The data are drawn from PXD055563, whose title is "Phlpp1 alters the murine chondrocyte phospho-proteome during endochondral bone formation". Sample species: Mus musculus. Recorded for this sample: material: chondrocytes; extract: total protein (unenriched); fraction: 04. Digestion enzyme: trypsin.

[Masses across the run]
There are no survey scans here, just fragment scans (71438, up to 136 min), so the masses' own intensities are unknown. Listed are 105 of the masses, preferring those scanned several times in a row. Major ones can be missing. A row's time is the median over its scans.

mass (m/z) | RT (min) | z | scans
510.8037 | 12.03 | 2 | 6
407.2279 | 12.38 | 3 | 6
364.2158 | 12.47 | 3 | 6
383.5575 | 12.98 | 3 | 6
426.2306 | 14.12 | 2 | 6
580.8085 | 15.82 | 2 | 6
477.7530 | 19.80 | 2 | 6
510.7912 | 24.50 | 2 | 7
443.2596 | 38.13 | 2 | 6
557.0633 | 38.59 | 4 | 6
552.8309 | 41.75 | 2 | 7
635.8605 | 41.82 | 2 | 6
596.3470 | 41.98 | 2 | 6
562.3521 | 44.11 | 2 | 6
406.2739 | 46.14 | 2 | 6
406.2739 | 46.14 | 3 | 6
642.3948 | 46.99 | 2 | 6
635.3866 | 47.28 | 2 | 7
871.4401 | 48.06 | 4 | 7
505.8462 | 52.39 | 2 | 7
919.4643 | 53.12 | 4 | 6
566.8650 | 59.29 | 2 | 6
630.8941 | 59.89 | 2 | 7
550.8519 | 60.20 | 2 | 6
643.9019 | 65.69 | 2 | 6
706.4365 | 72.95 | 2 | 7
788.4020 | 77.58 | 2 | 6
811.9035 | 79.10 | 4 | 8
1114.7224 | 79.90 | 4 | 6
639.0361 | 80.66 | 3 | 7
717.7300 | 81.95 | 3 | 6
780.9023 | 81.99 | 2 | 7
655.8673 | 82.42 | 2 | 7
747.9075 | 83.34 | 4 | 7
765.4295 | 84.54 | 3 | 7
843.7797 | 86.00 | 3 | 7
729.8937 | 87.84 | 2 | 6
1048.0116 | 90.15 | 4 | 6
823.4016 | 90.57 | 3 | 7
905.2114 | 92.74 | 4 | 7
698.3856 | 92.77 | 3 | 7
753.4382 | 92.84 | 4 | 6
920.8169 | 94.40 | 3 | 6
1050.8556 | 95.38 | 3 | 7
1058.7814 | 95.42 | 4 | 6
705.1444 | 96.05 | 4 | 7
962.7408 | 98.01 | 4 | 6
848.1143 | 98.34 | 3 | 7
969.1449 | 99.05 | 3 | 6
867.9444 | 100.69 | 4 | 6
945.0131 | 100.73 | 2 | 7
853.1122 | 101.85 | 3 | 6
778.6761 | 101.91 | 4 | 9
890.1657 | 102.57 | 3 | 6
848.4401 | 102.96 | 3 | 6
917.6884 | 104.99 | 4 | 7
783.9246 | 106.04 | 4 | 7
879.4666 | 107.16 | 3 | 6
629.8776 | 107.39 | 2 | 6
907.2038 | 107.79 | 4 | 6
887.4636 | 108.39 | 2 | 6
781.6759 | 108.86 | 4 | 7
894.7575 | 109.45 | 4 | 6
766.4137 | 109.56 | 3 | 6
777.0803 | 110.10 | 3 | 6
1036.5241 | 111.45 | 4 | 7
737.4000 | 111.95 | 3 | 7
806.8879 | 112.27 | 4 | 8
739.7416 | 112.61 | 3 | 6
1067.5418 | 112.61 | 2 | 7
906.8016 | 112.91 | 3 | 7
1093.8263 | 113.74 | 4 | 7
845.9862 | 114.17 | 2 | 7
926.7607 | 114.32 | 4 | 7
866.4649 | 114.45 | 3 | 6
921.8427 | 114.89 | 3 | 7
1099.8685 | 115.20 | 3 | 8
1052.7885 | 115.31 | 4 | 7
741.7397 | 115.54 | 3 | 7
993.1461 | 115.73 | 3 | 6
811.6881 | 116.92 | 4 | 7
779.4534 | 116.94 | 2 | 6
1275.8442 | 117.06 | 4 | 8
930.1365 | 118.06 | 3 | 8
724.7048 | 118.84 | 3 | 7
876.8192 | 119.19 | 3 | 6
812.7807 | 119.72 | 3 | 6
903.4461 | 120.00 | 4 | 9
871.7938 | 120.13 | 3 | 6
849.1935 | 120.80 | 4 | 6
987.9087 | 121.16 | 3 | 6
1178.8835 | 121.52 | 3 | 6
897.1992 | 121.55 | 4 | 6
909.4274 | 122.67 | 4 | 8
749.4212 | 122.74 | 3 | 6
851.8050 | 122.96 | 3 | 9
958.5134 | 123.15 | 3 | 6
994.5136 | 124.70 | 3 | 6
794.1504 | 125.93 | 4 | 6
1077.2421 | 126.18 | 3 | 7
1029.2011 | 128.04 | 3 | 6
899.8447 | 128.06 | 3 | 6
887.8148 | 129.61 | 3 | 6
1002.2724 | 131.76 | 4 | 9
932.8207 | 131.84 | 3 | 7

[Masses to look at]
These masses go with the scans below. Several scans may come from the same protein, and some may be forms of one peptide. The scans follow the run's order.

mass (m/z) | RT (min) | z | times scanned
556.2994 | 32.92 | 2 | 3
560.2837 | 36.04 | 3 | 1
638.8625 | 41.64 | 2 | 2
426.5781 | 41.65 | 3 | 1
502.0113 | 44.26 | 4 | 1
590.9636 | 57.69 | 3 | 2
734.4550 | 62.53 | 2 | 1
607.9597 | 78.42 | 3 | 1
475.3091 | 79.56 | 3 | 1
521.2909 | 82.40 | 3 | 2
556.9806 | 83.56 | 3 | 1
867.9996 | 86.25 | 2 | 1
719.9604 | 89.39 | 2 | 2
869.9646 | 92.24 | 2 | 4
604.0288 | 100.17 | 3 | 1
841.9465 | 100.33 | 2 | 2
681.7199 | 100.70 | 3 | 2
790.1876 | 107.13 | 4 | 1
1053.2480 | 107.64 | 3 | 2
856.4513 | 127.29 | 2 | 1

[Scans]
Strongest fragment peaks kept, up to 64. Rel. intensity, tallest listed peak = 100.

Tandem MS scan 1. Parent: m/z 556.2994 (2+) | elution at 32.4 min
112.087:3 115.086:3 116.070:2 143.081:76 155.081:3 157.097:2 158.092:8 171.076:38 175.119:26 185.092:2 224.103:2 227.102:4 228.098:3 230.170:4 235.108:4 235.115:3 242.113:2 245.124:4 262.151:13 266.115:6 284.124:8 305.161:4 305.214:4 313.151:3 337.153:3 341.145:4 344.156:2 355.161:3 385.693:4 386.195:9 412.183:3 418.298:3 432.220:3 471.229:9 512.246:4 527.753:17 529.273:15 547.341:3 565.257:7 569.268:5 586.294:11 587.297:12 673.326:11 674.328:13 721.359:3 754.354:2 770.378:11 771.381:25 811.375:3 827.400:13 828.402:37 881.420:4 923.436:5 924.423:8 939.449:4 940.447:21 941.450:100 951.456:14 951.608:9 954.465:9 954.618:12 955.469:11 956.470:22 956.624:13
Peptide matches:
1. [TMTpro]-LESSESR | 90%
Protein: Prelamin-A/C (Lmna, P48678)
Peak assignments: 175.119 = y1; 262.151 = y2; 565.257 = y5; 418.298 = b1; 547.341 = b2; 158.092 = y1-NH3; 245.124 = y2-NH3; 112.087 = imm. R-NH3; 305.214 = intact tag

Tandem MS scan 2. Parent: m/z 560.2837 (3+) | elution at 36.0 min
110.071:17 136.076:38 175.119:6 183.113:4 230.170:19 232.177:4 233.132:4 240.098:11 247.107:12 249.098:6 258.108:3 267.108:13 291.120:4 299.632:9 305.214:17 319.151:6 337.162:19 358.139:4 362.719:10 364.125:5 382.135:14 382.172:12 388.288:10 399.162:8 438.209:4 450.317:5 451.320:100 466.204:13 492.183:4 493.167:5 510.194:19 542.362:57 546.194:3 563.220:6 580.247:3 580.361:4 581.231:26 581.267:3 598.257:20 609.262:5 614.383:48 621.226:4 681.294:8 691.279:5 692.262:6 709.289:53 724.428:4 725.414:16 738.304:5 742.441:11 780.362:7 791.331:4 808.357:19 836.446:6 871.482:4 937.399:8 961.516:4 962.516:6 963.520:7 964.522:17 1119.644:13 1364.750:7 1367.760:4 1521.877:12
Peptide matches:
1. AQHEDQVEQYK[TMTpro] | 99%
Protein: Prelamin-A/C (Lmna, P48678)
Peak assignments: 451.320 = y1; 614.383 = y2; 742.441 = y3; 871.482 = y4; 337.162 = b3; 466.204 = b4; 581.231 = b5; 291.120 = b5²⁺; 709.289 = b6; 808.357 = b7; 937.399 = b8; 724.428 = y3-H2O; 725.414 = y3-NH3; 319.151 = b3-H2O; 563.220 = b5-H2O; 691.279 = b6-H2O; 692.262 = b6-NH3; 791.331 = b7-NH3; 438.209 = a4; 681.294 = a6; 780.362 = a7; 240.098 = internal EQ-H2O; 249.098 = internal HE-H2O; 258.108 = internal EQ; 267.108 = internal HE; 364.125 = internal HED-H2O; 382.135 = internal HED; 510.194 = internal QHED; 110.071 = imm. H; 136.076 = imm. Y; 305.214 = intact tag

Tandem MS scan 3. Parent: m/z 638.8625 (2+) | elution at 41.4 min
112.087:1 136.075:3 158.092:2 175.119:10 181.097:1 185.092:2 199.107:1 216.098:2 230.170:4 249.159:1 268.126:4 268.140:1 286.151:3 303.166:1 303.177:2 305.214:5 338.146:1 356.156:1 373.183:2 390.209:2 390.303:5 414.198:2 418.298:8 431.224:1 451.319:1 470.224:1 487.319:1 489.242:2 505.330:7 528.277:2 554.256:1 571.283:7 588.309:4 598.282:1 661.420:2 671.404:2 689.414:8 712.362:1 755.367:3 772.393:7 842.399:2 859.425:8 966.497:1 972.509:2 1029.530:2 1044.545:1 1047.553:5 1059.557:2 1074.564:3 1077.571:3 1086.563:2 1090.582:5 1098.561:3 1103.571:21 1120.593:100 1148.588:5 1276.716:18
Peptide matches:
1. [TMTpro]-LSPSPTSQR | 99%
Protein: Prelamin-A/C (Lmna, P48678)
Peak assignments: 175.119 = y1; 303.177 = y2; 390.209 = y3; 588.309 = y5; 772.393 = y7; 859.425 = y8; 418.298 = b1; 505.330 = b2; 689.414 = b4; 158.092 = y1-NH3; 286.151 = y2-NH3; 373.183 = y3-NH3; 571.283 = y5-NH3; 755.367 = y7-NH3; 842.399 = y8-NH3; 487.319 = b2-H2O; 671.404 = b4-H2O; 390.303 = a1; 661.420 = a4; 1276.716 = p; 414.198 = internal PTSQ; 470.224 = internal PSPTS; 598.282 = internal PSPTSQ; 112.087 = imm. R-NH3; 305.214 = intact tag

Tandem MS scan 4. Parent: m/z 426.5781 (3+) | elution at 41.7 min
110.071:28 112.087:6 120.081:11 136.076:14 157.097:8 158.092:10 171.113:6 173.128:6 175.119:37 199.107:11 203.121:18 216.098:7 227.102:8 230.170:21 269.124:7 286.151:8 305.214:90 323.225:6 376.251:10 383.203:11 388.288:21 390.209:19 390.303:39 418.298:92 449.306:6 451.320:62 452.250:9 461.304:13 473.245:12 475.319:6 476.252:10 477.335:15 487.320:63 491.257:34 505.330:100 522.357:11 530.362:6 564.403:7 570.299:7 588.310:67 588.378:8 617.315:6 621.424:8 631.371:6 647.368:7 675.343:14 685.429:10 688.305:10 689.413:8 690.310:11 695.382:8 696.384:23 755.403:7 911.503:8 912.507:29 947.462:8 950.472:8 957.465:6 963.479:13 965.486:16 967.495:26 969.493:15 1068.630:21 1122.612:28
Peptide matches:
1. [TMTpro]-LSPSPTSQR picked at isotope +1 | 99%
Protein: Prelamin-A/C (Lmna, P48678)
Peak assignments: 175.119 = y1; 390.209 = y3; 491.257 = y4; 588.310 = y5; 675.343 = y6; 418.298 = b1; 505.330 = b2; 689.413 = b4; 158.092 = y1-NH3; 286.151 = y2-NH3; 473.245 = y4-H2O; 570.299 = y5-H2O; 487.320 = b2-H2O; 390.303 = a1; 477.335 = a2; 171.113 = internal PT-CO; 199.107 = internal PT; 216.098 = internal SQ; 112.087 = imm. R-NH3; 305.214 = intact tag

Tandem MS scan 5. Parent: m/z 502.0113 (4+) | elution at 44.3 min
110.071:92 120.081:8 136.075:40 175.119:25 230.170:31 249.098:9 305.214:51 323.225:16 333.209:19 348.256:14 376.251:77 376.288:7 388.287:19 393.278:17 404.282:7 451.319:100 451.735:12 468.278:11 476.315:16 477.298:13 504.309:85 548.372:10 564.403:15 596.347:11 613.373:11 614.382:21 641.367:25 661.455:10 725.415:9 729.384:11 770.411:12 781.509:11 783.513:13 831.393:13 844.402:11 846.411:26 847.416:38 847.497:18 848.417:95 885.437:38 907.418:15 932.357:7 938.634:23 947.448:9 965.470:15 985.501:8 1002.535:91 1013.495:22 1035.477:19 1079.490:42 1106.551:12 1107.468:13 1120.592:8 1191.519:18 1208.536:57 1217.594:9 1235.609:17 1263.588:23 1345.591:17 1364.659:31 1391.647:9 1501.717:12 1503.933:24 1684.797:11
Relative to scan 2, this peptide measures about 326.19 Da heavier. Shared peaks include scan 2's y1 and y2. Moved by the same mass: scan 2's b8 to 1263.588.
Peptide matches:
1. [TMTpro]-AQHEDQVEQYK[TMTpro] with a sodium ion in place of a proton (+21.982 Da); the site is not settled | 90%
Protein: Prelamin-A/C (Lmna, P48678)
Peak assignments: 451.319 = y1; 614.382 = y2; 1120.592 = y6; 1235.609 = y7; 1364.659 = y8; 1501.717 = y9; 376.251 = b1; 504.309 = b2; 641.367 = b3; 770.411 = b4; 885.437 = b5; 1013.495 = b6; 1263.588 = b8; 1391.647 = b9; 725.415 = y3-NH3; 348.256 = a1; 476.315 = a2; 613.373 = a3; 985.501 = a6; 110.071 = imm. H; 136.075 = imm. Y; 305.214 = intact tag

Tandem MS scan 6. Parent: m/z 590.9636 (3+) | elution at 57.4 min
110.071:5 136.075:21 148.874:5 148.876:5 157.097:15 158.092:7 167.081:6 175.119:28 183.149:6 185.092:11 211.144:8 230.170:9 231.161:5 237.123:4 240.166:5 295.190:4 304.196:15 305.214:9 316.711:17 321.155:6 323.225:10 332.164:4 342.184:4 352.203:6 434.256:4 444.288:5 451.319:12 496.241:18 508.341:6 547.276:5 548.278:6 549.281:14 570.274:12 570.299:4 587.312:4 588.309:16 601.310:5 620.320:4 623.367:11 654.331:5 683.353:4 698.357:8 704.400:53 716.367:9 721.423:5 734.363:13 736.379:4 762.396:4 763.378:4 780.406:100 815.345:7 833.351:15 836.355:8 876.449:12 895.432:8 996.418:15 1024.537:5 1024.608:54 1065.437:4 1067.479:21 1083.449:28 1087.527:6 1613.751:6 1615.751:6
Peptide matches:
1. [TMTpro]-RQN[Deamidated]GDDPLMTYR | 99%
Protein: Prelamin-A/C (Lmna, P48678)
Peak assignments: 175.119 = y1; 570.274 = y4; 683.353 = y5; 342.184 = y5²⁺; 780.406 = y6; 895.432 = y7; 1067.479 = y9; 231.161 = b1²⁺; 295.190 = b2²⁺; 704.400 = b3; 876.449 = b5; 496.241 = b6²⁺; 601.310 = b8²⁺; 158.092 = y1-NH3; 321.155 = y2-NH3; 762.396 = y6-H2O; 763.378 = y6-NH3; 183.149 = internal PL-CO; 211.144 = internal PL; 136.075 = imm. Y; 305.214 = intact tag

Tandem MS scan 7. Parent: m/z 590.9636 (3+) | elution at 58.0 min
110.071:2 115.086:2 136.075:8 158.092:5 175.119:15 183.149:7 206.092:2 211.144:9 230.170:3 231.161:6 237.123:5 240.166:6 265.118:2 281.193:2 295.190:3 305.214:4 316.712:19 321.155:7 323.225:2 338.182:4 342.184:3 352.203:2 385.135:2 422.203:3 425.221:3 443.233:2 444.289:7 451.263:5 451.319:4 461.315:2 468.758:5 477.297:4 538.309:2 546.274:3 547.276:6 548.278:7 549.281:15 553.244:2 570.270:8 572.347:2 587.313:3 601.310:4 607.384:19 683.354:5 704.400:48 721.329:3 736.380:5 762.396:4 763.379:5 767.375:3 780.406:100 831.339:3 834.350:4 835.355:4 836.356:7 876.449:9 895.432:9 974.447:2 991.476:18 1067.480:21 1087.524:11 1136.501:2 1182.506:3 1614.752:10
Same precursor as scan 6. Recurring here: scan 6's b8²⁺, y1, y4, y5, y5²⁺, y6, y7 and y9.
Peptide matches:
1. [TMTpro]-RQN[Deamidated]GDDPLMTYR | 99%
Protein: Prelamin-A/C (Lmna, P48678)
Peak assignments: 175.119 = y1; 338.182 = y2; 570.270 = y4; 683.354 = y5; 342.184 = y5²⁺; 780.406 = y6; 895.432 = y7; 1067.480 = y9; 1182.506 = y10; 461.315 = b1; 231.161 = b1²⁺; 295.190 = b2²⁺; 704.400 = b3; 876.449 = b5; 991.476 = b6; 601.310 = b8²⁺; 158.092 = y1-NH3; 321.155 = y2-NH3; 422.203 = y3-NH3; 553.244 = y4-NH3; 762.396 = y6-H2O; 763.379 = y6-NH3; 572.347 = b2-NH3; 974.447 = b6-NH3; 183.149 = internal PL-CO; 211.144 = internal PL; 237.123 = internal TY-CO; 265.118 = internal TY; 385.135 = internal GDDP; 443.233 = internal PLMT; 136.075 = imm. Y; 305.214 = intact tag

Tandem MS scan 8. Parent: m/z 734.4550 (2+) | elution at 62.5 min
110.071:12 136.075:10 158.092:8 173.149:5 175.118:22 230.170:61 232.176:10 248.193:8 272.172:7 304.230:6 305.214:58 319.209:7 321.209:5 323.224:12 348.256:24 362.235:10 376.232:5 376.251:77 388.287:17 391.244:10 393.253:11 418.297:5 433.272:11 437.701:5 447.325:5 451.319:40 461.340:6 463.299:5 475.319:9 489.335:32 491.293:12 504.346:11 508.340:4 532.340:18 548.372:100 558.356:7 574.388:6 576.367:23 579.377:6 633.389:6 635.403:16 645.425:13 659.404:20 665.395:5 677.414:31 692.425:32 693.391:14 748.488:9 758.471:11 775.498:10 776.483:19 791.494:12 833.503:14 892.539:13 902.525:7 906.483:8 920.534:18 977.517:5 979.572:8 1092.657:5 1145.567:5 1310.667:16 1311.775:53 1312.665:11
Peptide matches:
1. [TMTpro]-ALSTVGSPK[TMTpro] | 99%
Protein: CD109 antigen (Cd109, Q8R422)
Peak assignments: 451.319 = y1; 548.372 = y2; 635.403 = y3; 692.425 = y4; 791.494 = y5; 892.539 = y6; 979.572 = y7; 1092.657 = y8; 376.251 = b1; 489.335 = b2; 576.367 = b3; 677.414 = b4; 776.483 = b5; 833.503 = b6; 920.534 = b7; 558.356 = b3-H2O; 659.404 = b4-H2O; 758.471 = b5-H2O; 902.525 = b7-H2O; 348.256 = a1; 461.340 = a2; 748.488 = a5; 305.214 = intact tag

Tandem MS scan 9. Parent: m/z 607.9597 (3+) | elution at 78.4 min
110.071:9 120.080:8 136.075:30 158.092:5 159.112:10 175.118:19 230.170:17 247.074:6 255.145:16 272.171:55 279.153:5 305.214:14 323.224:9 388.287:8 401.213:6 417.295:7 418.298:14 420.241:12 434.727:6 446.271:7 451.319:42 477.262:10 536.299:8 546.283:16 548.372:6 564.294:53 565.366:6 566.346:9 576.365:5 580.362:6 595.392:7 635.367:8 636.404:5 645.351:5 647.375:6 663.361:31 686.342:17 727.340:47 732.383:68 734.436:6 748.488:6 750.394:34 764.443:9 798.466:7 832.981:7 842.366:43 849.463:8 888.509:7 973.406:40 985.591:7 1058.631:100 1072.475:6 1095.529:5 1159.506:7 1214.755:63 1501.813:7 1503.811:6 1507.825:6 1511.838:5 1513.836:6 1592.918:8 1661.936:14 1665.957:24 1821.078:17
Peptide matches:
1. [TMTpro]-DGSVSVMDYYEPR | 99%
Protein: CD109 antigen (Cd109, Q8R422)
Peak assignments: 175.118 = y1; 272.171 = y2; 401.213 = y3; 727.340 = y5; 842.366 = y6; 973.406 = y7; 1072.475 = y8; 1159.506 = y9; 420.241 = b1; 477.262 = b2; 564.294 = b3; 663.361 = b4; 750.394 = b5; 849.463 = b6; 1095.529 = b8; 158.092 = y1-NH3; 255.145 = y2-NH3; 546.283 = b3-H2O; 645.351 = b4-H2O; 732.383 = b5-H2O; 536.299 = a3; 635.367 = a4; 247.074 = internal MD; 136.075 = imm. Y; 305.214 = intact tag

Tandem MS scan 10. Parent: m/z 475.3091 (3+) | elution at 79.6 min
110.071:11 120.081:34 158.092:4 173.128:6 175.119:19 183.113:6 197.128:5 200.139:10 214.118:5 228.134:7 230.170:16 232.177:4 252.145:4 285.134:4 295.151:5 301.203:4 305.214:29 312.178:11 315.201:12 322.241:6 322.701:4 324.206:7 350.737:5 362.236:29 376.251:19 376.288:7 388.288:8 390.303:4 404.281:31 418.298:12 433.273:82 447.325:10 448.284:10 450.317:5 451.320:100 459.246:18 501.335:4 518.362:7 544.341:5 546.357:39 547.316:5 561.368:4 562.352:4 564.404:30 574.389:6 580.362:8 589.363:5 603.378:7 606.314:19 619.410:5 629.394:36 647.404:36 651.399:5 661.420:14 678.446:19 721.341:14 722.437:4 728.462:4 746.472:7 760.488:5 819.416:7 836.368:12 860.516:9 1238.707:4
Peptide matches:
1. [TMTpro]-QLTVNLK[TMTpro] | 99%
Protein: CD109 antigen (Cd109, Q8R422)
Peak assignments: 451.320 = y1; 564.404 = y2; 678.446 = y3; 433.273 = b1; 546.357 = b2; 647.404 = b3; 746.472 = b4; 860.516 = b5; 661.420 = y3-NH3; 760.488 = y4-NH3; 629.394 = b3-H2O; 728.462 = b4-H2O; 518.362 = a2; 619.410 = a3; 200.139 = internal NL-CO; 214.118 = internal VN; 228.134 = internal NL; 305.214 = intact tag

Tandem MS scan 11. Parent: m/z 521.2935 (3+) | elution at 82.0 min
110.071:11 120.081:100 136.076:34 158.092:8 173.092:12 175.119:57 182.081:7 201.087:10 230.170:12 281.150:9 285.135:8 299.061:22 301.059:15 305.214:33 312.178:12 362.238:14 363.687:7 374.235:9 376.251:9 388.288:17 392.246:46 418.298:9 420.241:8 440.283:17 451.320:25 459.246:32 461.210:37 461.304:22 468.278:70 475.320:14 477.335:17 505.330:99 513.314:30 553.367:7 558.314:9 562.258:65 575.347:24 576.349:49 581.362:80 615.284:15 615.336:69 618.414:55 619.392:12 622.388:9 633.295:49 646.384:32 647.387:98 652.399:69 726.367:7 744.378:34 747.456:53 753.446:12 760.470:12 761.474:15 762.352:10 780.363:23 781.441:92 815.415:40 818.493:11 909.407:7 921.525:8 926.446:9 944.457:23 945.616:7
Peptide matches:
1. [TMTpro]-SILEAEGVFHR | 99%
Protein: CD109 antigen (Cd109, Q8R422)
Peak assignments: 175.119 = y1; 312.178 = y2; 459.246 = y3; 558.314 = y4; 615.336 = y5; 744.378 = y6; 815.415 = y7; 944.457 = y8; 392.246 = b1; 505.330 = b2; 618.414 = b3; 747.456 = b4; 818.493 = b5; 158.092 = y1-NH3; 726.367 = y6-H2O; 363.687 = y6-H2O²⁺; 926.446 = y8-H2O; 477.335 = a2; 110.071 = imm. H; 120.081 = imm. F; 305.214 = intact tag
Likely interfering peptide: [TMTpro]-YLAEFATGNDR/3 at m/z 520.94, with 461.210 = y4; 562.258 = y5; 581.362 = b2; 633.295 = y6; 652.399 = b3; 780.363 = y7; 781.441 = b4; 909.407 = y8

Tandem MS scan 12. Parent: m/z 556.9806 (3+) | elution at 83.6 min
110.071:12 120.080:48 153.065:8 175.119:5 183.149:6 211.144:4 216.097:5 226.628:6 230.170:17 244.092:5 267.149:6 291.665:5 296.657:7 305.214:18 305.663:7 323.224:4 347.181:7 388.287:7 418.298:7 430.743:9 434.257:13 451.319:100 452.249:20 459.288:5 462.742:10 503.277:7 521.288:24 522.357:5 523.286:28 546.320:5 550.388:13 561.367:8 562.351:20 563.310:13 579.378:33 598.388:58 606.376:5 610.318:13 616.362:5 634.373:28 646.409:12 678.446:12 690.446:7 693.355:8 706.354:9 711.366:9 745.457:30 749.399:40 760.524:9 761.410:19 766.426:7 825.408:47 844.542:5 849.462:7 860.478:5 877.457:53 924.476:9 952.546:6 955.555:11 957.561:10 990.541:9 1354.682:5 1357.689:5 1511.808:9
Peptide matches:
1. [TMTpro]-M[Oxidation]ASTNVFFK[TMTpro] | 99%
Protein: CD109 antigen (Cd109, Q8R422)
Peak assignments: 451.319 = y1; 598.388 = y2; 745.457 = y3; 452.249 = b1; 523.286 = b2; 610.318 = b3; 711.366 = b4; 825.408 = b5; 924.476 = b6; 459.288 = b2-CH4SO; 546.320 = b3-CH4SO; 693.355 = b4-H2O; 761.410 = b5-CH4SO; 860.478 = b6-CH4SO; 120.080 = imm. F; 305.214 = intact tag

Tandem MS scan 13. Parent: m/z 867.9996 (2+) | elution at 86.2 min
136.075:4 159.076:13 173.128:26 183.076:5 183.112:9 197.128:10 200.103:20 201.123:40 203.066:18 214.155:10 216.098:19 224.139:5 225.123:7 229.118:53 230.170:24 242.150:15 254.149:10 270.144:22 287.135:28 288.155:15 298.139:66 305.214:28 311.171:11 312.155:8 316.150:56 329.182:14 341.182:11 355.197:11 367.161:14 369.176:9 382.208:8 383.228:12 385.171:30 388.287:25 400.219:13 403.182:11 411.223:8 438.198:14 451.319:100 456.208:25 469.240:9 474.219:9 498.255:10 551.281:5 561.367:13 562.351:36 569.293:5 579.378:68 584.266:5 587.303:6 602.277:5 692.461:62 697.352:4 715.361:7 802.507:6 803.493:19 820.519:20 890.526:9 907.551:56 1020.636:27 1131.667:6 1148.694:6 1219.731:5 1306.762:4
Peptide matches:
1. IDSLSAQLSQLQK[TMTpro] | 99%
Protein: Prelamin-A/C (Lmna, P48678)
Peak assignments: 451.319 = y1; 579.378 = y2; 692.461 = y3; 820.519 = y4; 907.551 = y5; 1020.636 = y6; 1148.694 = y7; 1219.731 = y8; 1306.762 = y9; 229.118 = b2; 316.150 = b3; 587.303 = b6; 715.361 = b7; 561.367 = y2-H2O; 562.351 = y2-NH3; 802.507 = y4-H2O; 803.493 = y4-NH3; 890.526 = y5-NH3; 1131.667 = y7-NH3; 298.139 = b3-H2O; 411.223 = b4-H2O; 498.255 = b5-H2O; 569.293 = b6-H2O; 697.352 = b7-H2O; 201.123 = a2; 288.155 = a3; 159.076 = internal SA; 200.103 = internal AQ; 203.066 = internal DS; 214.155 = internal QL-CO; 216.098 = internal SQ; 242.150 = internal QL; 287.135 = internal SAQ; 311.171 = internal QLS-H2O; 329.182 = internal QLS; 400.219 = internal LSAQ; 403.182 = internal DSLS; 305.214 = intact tag

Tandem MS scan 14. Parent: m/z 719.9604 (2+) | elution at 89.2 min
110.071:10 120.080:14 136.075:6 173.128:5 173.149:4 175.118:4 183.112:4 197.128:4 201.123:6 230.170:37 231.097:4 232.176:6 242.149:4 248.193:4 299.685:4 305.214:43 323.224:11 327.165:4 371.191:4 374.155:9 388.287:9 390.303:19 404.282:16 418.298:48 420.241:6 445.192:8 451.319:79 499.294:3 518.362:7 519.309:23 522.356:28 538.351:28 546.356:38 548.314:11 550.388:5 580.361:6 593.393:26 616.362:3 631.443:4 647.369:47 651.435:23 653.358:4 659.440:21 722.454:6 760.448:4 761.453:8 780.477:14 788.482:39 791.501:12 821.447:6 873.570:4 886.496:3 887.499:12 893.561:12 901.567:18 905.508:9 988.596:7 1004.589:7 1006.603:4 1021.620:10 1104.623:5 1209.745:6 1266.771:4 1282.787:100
Peptide matches:
1. [TMTpro]-LQLELSK[TMTpro] | 99%
Protein: Prelamin-A/C (Lmna, P48678)
Peak assignments: 451.319 = y1; 538.351 = y2; 651.435 = y3; 780.477 = y4; 893.561 = y5; 1021.620 = y6; 418.298 = b1; 546.356 = b2; 659.440 = b3; 788.482 = b4; 901.567 = b5; 988.596 = b6; 1004.589 = y6-NH3; 390.303 = a1; 518.362 = a2; 631.443 = a3; 873.570 = a5; 371.191 = internal QLE; 305.214 = intact tag

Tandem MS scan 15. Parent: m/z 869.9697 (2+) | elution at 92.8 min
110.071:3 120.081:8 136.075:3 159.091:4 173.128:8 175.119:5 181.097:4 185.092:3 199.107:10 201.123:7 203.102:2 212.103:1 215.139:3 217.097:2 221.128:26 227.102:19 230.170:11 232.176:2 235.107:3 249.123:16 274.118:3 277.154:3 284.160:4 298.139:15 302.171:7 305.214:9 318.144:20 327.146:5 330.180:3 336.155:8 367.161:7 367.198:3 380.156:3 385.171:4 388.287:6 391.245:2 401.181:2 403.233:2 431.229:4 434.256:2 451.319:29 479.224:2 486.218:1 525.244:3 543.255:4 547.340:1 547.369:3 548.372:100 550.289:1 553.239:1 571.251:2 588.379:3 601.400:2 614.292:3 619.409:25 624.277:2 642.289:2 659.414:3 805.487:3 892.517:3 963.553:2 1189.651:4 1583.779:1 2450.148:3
Peptide matches:
1. TFSLTPEASWAPK[TMTpro] | 99%
Protein: CD109 antigen (Cd109, Q8R422)
Peak assignments: 451.319 = y1; 548.372 = y2; 619.409 = y3; 805.487 = y4; 892.517 = y5; 963.553 = y6; 1189.651 = y8; 249.123 = b2; 336.155 = b3; 550.289 = b5; 601.400 = y3-H2O; 318.144 = b3-H2O; 431.229 = b4-H2O; 221.128 = a2; 173.128 = internal SL-CO; 181.097 = internal TP-H2O; 199.107 = internal TP; 201.123 = internal SL; 215.139 = internal LT; 217.097 = internal FS-H2O; 227.102 = internal PE; 235.107 = internal FS; 274.118 = internal SW; 284.160 = internal SLT-H2O; 298.139 = internal PEA; 302.171 = internal SLT; 385.171 = internal PEAS; 571.251 = internal PEASW; 642.289 = internal PEASWA; 120.081 = imm. F; 159.091 = imm. W; 305.214 = intact tag

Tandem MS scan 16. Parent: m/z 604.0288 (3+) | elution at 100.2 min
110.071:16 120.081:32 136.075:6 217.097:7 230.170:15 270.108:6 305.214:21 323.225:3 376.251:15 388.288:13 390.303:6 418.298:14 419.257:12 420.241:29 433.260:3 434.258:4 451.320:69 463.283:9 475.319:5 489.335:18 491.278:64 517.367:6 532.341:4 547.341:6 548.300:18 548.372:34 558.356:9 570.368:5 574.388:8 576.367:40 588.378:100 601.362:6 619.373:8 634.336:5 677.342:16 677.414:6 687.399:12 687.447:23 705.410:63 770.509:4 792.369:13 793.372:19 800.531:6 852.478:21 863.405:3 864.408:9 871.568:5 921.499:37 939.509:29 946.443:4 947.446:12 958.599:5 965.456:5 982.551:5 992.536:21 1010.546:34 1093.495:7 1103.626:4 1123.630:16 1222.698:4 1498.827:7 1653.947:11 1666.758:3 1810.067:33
Peptide matches:
1. [TMTpro]-ALSEFSALVHK[TMTpro] | 99%
Protein: CD109 antigen (Cd109, Q8R422)
Peak assignments: 451.320 = y1; 588.378 = y2; 687.447 = y3; 800.531 = y4; 871.568 = y5; 958.599 = y6; 376.251 = b1; 489.335 = b2; 576.367 = b3; 705.410 = b4; 852.478 = b5; 939.509 = b6; 1010.546 = b7; 1123.630 = b8; 1222.698 = b9; 570.368 = y2-H2O; 558.356 = b3-H2O; 687.399 = b4-H2O; 921.499 = b6-H2O; 992.536 = b7-H2O; 548.372 = a3; 677.414 = a4; 982.551 = a7; 1810.067 = p; 110.071 = imm. H; 120.081 = imm. F; 305.214 = intact tag

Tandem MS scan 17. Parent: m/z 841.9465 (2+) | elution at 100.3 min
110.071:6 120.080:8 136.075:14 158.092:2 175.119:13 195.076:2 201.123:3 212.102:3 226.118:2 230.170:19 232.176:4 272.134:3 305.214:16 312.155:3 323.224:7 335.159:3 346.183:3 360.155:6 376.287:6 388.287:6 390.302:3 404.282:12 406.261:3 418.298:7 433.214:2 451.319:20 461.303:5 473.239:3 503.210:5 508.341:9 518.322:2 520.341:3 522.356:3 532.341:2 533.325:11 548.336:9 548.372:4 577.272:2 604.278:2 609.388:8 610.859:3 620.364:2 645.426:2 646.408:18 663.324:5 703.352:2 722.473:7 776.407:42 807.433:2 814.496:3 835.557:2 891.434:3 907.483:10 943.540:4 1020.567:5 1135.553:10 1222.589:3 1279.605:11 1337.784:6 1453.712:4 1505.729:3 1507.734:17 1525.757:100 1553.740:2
Peptide matches:
1. [TMTpro]-VGSPFDLMVSGNR | 99%
Protein: CD109 antigen (Cd109, Q8R422)
Peak assignments: 175.119 = y1; 346.183 = y3; 433.214 = y4; 663.324 = y6; 776.407 = y7; 891.434 = y8; 1135.553 = y10; 1222.589 = y11; 1279.605 = y12; 404.282 = b1; 461.303 = b2; 548.336 = b3; 907.483 = b6; 1020.567 = b7; 158.092 = y1-NH3; 272.134 = y2-NH3; 376.287 = a1; 520.341 = a3; 360.155 = internal PFD; 473.239 = internal PFDL; 604.278 = internal PFDLM; 703.352 = internal PFDLMV; 120.080 = imm. F; 305.214 = intact tag

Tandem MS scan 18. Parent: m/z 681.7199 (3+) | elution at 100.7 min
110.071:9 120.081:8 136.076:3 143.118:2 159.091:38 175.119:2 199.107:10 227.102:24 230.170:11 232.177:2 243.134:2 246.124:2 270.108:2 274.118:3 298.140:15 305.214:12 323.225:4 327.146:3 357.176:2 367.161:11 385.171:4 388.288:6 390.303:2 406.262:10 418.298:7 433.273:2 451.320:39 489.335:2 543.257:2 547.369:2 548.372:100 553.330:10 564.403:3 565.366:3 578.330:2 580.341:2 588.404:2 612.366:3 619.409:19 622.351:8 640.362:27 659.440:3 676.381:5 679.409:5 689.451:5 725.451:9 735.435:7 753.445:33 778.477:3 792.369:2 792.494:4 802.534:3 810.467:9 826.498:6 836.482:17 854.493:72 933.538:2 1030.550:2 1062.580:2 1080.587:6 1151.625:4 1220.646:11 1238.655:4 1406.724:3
Against scan 15, the neutral mass is about 304.21 Da heavier. Recurring here: scan 15's y1, y2 and y3. Shifted by that mass: that scan's b2 to 553.330, b3 to 640.362, b5 to 854.493.
Peptide matches:
1. [TMTpro]-TFSLTPEASWAPK[TMTpro] | 99%
Protein: CD109 antigen (Cd109, Q8R422)
Peak assignments: 451.320 = y1; 548.372 = y2; 619.409 = y3; 406.262 = b1; 553.330 = b2; 640.362 = b3; 753.445 = b4; 854.493 = b5; 1080.587 = b7; 1151.625 = b8; 1238.655 = b9; 622.351 = b3-H2O; 735.435 = b4-H2O; 836.482 = b5-H2O; 933.538 = b6-H2O; 1062.580 = b7-H2O; 1220.646 = b9-H2O; 1406.724 = b10-H2O; 612.366 = a3; 725.451 = a4; 826.498 = a5; 199.107 = internal TP; 227.102 = internal PE; 246.124 = internal SW-CO; 274.118 = internal SW; 298.140 = internal PEA; 385.171 = internal PEAS; 120.081 = imm. F; 159.091 = imm. W; 305.214 = intact tag

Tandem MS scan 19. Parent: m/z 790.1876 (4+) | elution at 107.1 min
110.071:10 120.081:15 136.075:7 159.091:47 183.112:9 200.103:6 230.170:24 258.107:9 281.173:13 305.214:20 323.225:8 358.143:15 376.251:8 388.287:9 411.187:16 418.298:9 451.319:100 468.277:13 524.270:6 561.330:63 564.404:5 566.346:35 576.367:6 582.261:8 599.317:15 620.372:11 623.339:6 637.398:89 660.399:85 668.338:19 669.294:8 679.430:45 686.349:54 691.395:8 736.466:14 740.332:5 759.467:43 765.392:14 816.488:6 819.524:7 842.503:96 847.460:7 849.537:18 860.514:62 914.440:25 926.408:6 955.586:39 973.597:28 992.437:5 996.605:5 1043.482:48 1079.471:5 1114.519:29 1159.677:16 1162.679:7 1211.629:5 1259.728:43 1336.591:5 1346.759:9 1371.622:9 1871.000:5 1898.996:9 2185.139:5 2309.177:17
Peptide matches:
1. [TMTpro]-AGQVVTIWASGAGATHSPPTDLVWK[TMTpro] | 99%
Protein: Prelamin-A/C (Lmna, P48678)
Peak assignments: 451.319 = y1; 637.398 = y2; 736.466 = y3; 1162.679 = y7; 1259.728 = y8; 1346.759 = y9; 2185.139 = y18; 376.251 = b1; 561.330 = b3; 660.399 = b4; 759.467 = b5; 860.514 = b6; 973.597 = b7; 1159.677 = b8; 1898.996 = b17; 2309.177 = b21; 1211.629 = b22²⁺; 620.372 = y2-NH3; 842.503 = b6-H2O; 955.586 = b7-H2O; 1871.000 = a17; 200.103 = internal AGA; 411.187 = internal PPTD; 524.270 = internal PPTDL; 623.339 = internal PPTDLV; 110.071 = imm. H; 159.091 = imm. W; 305.214 = intact tag
Likely interfering peptide: [TMTpro]-YMSPMEAQEFGILDK[TMTpro]/3 at m/z 789.75, with 566.346 = y2; 599.317 = b2; 679.430 = y3; 686.349 = b3; 849.537 = y5; 914.440 = b5; 996.605 = y6; 1043.482 = b6; 1114.519 = b7; 1371.622 = b9

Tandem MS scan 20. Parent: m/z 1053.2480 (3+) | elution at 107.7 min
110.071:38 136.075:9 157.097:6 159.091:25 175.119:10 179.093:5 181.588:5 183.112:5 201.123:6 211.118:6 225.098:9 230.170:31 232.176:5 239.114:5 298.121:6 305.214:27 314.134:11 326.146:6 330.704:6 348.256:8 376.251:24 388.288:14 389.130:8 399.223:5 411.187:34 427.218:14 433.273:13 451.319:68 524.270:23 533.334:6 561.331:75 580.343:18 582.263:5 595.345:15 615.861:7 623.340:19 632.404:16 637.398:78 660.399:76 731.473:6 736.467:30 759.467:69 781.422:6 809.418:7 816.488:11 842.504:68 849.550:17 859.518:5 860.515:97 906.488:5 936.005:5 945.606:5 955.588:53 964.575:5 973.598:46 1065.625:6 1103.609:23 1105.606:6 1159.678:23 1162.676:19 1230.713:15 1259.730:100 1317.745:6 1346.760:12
Same neutral mass as scan 19, in a different charge state. The peaks in common include that scan's b7, b8, y1, y2, y3, y7, y8 and y9.
Peptide matches:
1. [TMTpro]-AGQVVTIWASGAGATHSPPTDLVWK[TMTpro] | 99%
Protein: Prelamin-A/C (Lmna, P48678)
Peak assignments: 451.319 = y1; 637.398 = y2; 736.467 = y3; 849.550 = y4; 964.575 = y5; 1065.625 = y6; 1162.676 = y7; 1259.730 = y8; 1346.760 = y9; 376.251 = b1; 433.273 = b2; 561.331 = b3; 660.399 = b4; 759.467 = b5; 860.515 = b6; 973.598 = b7; 1159.678 = b8; 1230.713 = b9; 1317.745 = b10; 906.488 = b16²⁺; 842.504 = b6-H2O; 955.588 = b7-H2O; 348.256 = a1; 533.334 = a3; 632.404 = a4; 731.473 = a5; 945.606 = a7; 183.112 = internal VT-H2O; 201.123 = internal VT; 211.118 = internal TH-CO; 225.098 = internal HS; 239.114 = internal TH; 314.134 = internal PTD; 326.146 = internal THS; 411.187 = internal PPTD; 427.218 = internal PTDL; 524.270 = internal PPTDL; 623.340 = internal PPTDLV; 110.071 = imm. H; 159.091 = imm. W; 305.214 = intact tag

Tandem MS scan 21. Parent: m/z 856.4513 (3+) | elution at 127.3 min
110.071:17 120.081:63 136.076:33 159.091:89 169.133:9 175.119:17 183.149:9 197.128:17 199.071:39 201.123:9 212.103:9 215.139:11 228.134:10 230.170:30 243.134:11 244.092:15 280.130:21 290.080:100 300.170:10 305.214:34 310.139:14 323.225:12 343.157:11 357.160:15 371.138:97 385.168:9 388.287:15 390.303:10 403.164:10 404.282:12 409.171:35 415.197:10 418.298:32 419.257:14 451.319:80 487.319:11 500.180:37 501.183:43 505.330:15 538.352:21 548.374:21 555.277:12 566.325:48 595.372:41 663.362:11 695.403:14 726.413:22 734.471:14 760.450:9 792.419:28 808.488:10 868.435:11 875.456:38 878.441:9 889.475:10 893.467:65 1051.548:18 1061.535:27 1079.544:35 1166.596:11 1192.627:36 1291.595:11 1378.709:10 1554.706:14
Peptide matches:
1. [TMTpro]-NFPETWIWLDAYMGSK[TMTpro] picked at isotope +1 | 99%
Protein: CD109 antigen (Cd109, Q8R422)
Peak assignments: 451.319 = y1; 538.352 = y2; 595.372 = y3; 726.413 = y4; 889.475 = y5; 419.257 = b1; 566.325 = b2; 792.419 = b4; 893.467 = b5; 1079.544 = b6; 1192.627 = b7; 1378.709 = b8; 875.456 = b5-H2O; 1061.535 = b6-H2O; 1051.548 = a6; 300.170 = internal WI; 415.197 = internal WLD; 120.081 = imm. F; 136.076 = imm. Y; 159.091 = imm. W; 305.214 = intact tag

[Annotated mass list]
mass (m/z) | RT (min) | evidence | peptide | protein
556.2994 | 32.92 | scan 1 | [TMTpro]-LESSESR | Lmna
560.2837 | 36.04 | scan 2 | AQHEDQVEQYK[TMTpro] | Lmna
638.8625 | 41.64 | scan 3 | [TMTpro]-LSPSPTSQR | Lmna
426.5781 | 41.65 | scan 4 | [TMTpro]-LSPSPTSQR picked at isotope +1 | Lmna
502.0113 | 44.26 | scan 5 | [TMTpro]-AQHEDQVEQYK[TMTpro] plus a sodium ion in place of a proton (+21.982 Da), site not determined | Lmna
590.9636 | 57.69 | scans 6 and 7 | [TMTpro]-RQN[Deamidated]GDDPLMTYR | Lmna
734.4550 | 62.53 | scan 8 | [TMTpro]-ALSTVGSPK[TMTpro] | Cd109
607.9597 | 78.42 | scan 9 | [TMTpro]-DGSVSVMDYYEPR | Cd109
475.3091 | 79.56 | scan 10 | [TMTpro]-QLTVNLK[TMTpro] | Cd109
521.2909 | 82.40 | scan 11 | [TMTpro]-SILEAEGVFHR | Cd109
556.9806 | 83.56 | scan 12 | [TMTpro]-M[Oxidation]ASTNVFFK[TMTpro] | Cd109
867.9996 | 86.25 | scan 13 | IDSLSAQLSQLQK[TMTpro] | Lmna
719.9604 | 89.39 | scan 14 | [TMTpro]-LQLELSK[TMTpro] | Lmna
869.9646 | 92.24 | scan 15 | TFSLTPEASWAPK[TMTpro] | Cd109
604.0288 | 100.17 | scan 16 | [TMTpro]-ALSEFSALVHK[TMTpro] | Cd109
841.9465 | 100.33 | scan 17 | [TMTpro]-VGSPFDLMVSGNR | Cd109
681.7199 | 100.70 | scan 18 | [TMTpro]-TFSLTPEASWAPK[TMTpro] | Cd109
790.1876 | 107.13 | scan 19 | [TMTpro]-AGQVVTIWASGAGATHSPPTDLVWK[TMTpro] | Lmna
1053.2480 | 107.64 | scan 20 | [TMTpro]-AGQVVTIWASGAGATHSPPTDLVWK[TMTpro] | Lmna
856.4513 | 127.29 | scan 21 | [TMTpro]-NFPETWIWLDAYMGSK[TMTpro] picked at isotope +1 | Cd109

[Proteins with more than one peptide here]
- Scans 1, 2, 3, 4, 5, 6, 7, 13, 14, 19 and 20: 7 peptides of Prelamin-A/C (Lmna, P48678). These scans cover residues 102-108, 250-260, 299-311, 389-397, 421-427, 471-482 and 491-515 of its 665 residues.
- Scans 8, 9, 10, 11, 12, 15, 16, 17, 18 and 21: 9 peptides of CD109 antigen (Cd109, Q8R422). These scans cover residues 71-81, 342-350, 481-493, 518-530, 691-706, 946-952, 1097-1105, 1191-1201 and 1376-1388 of its 1442 residues.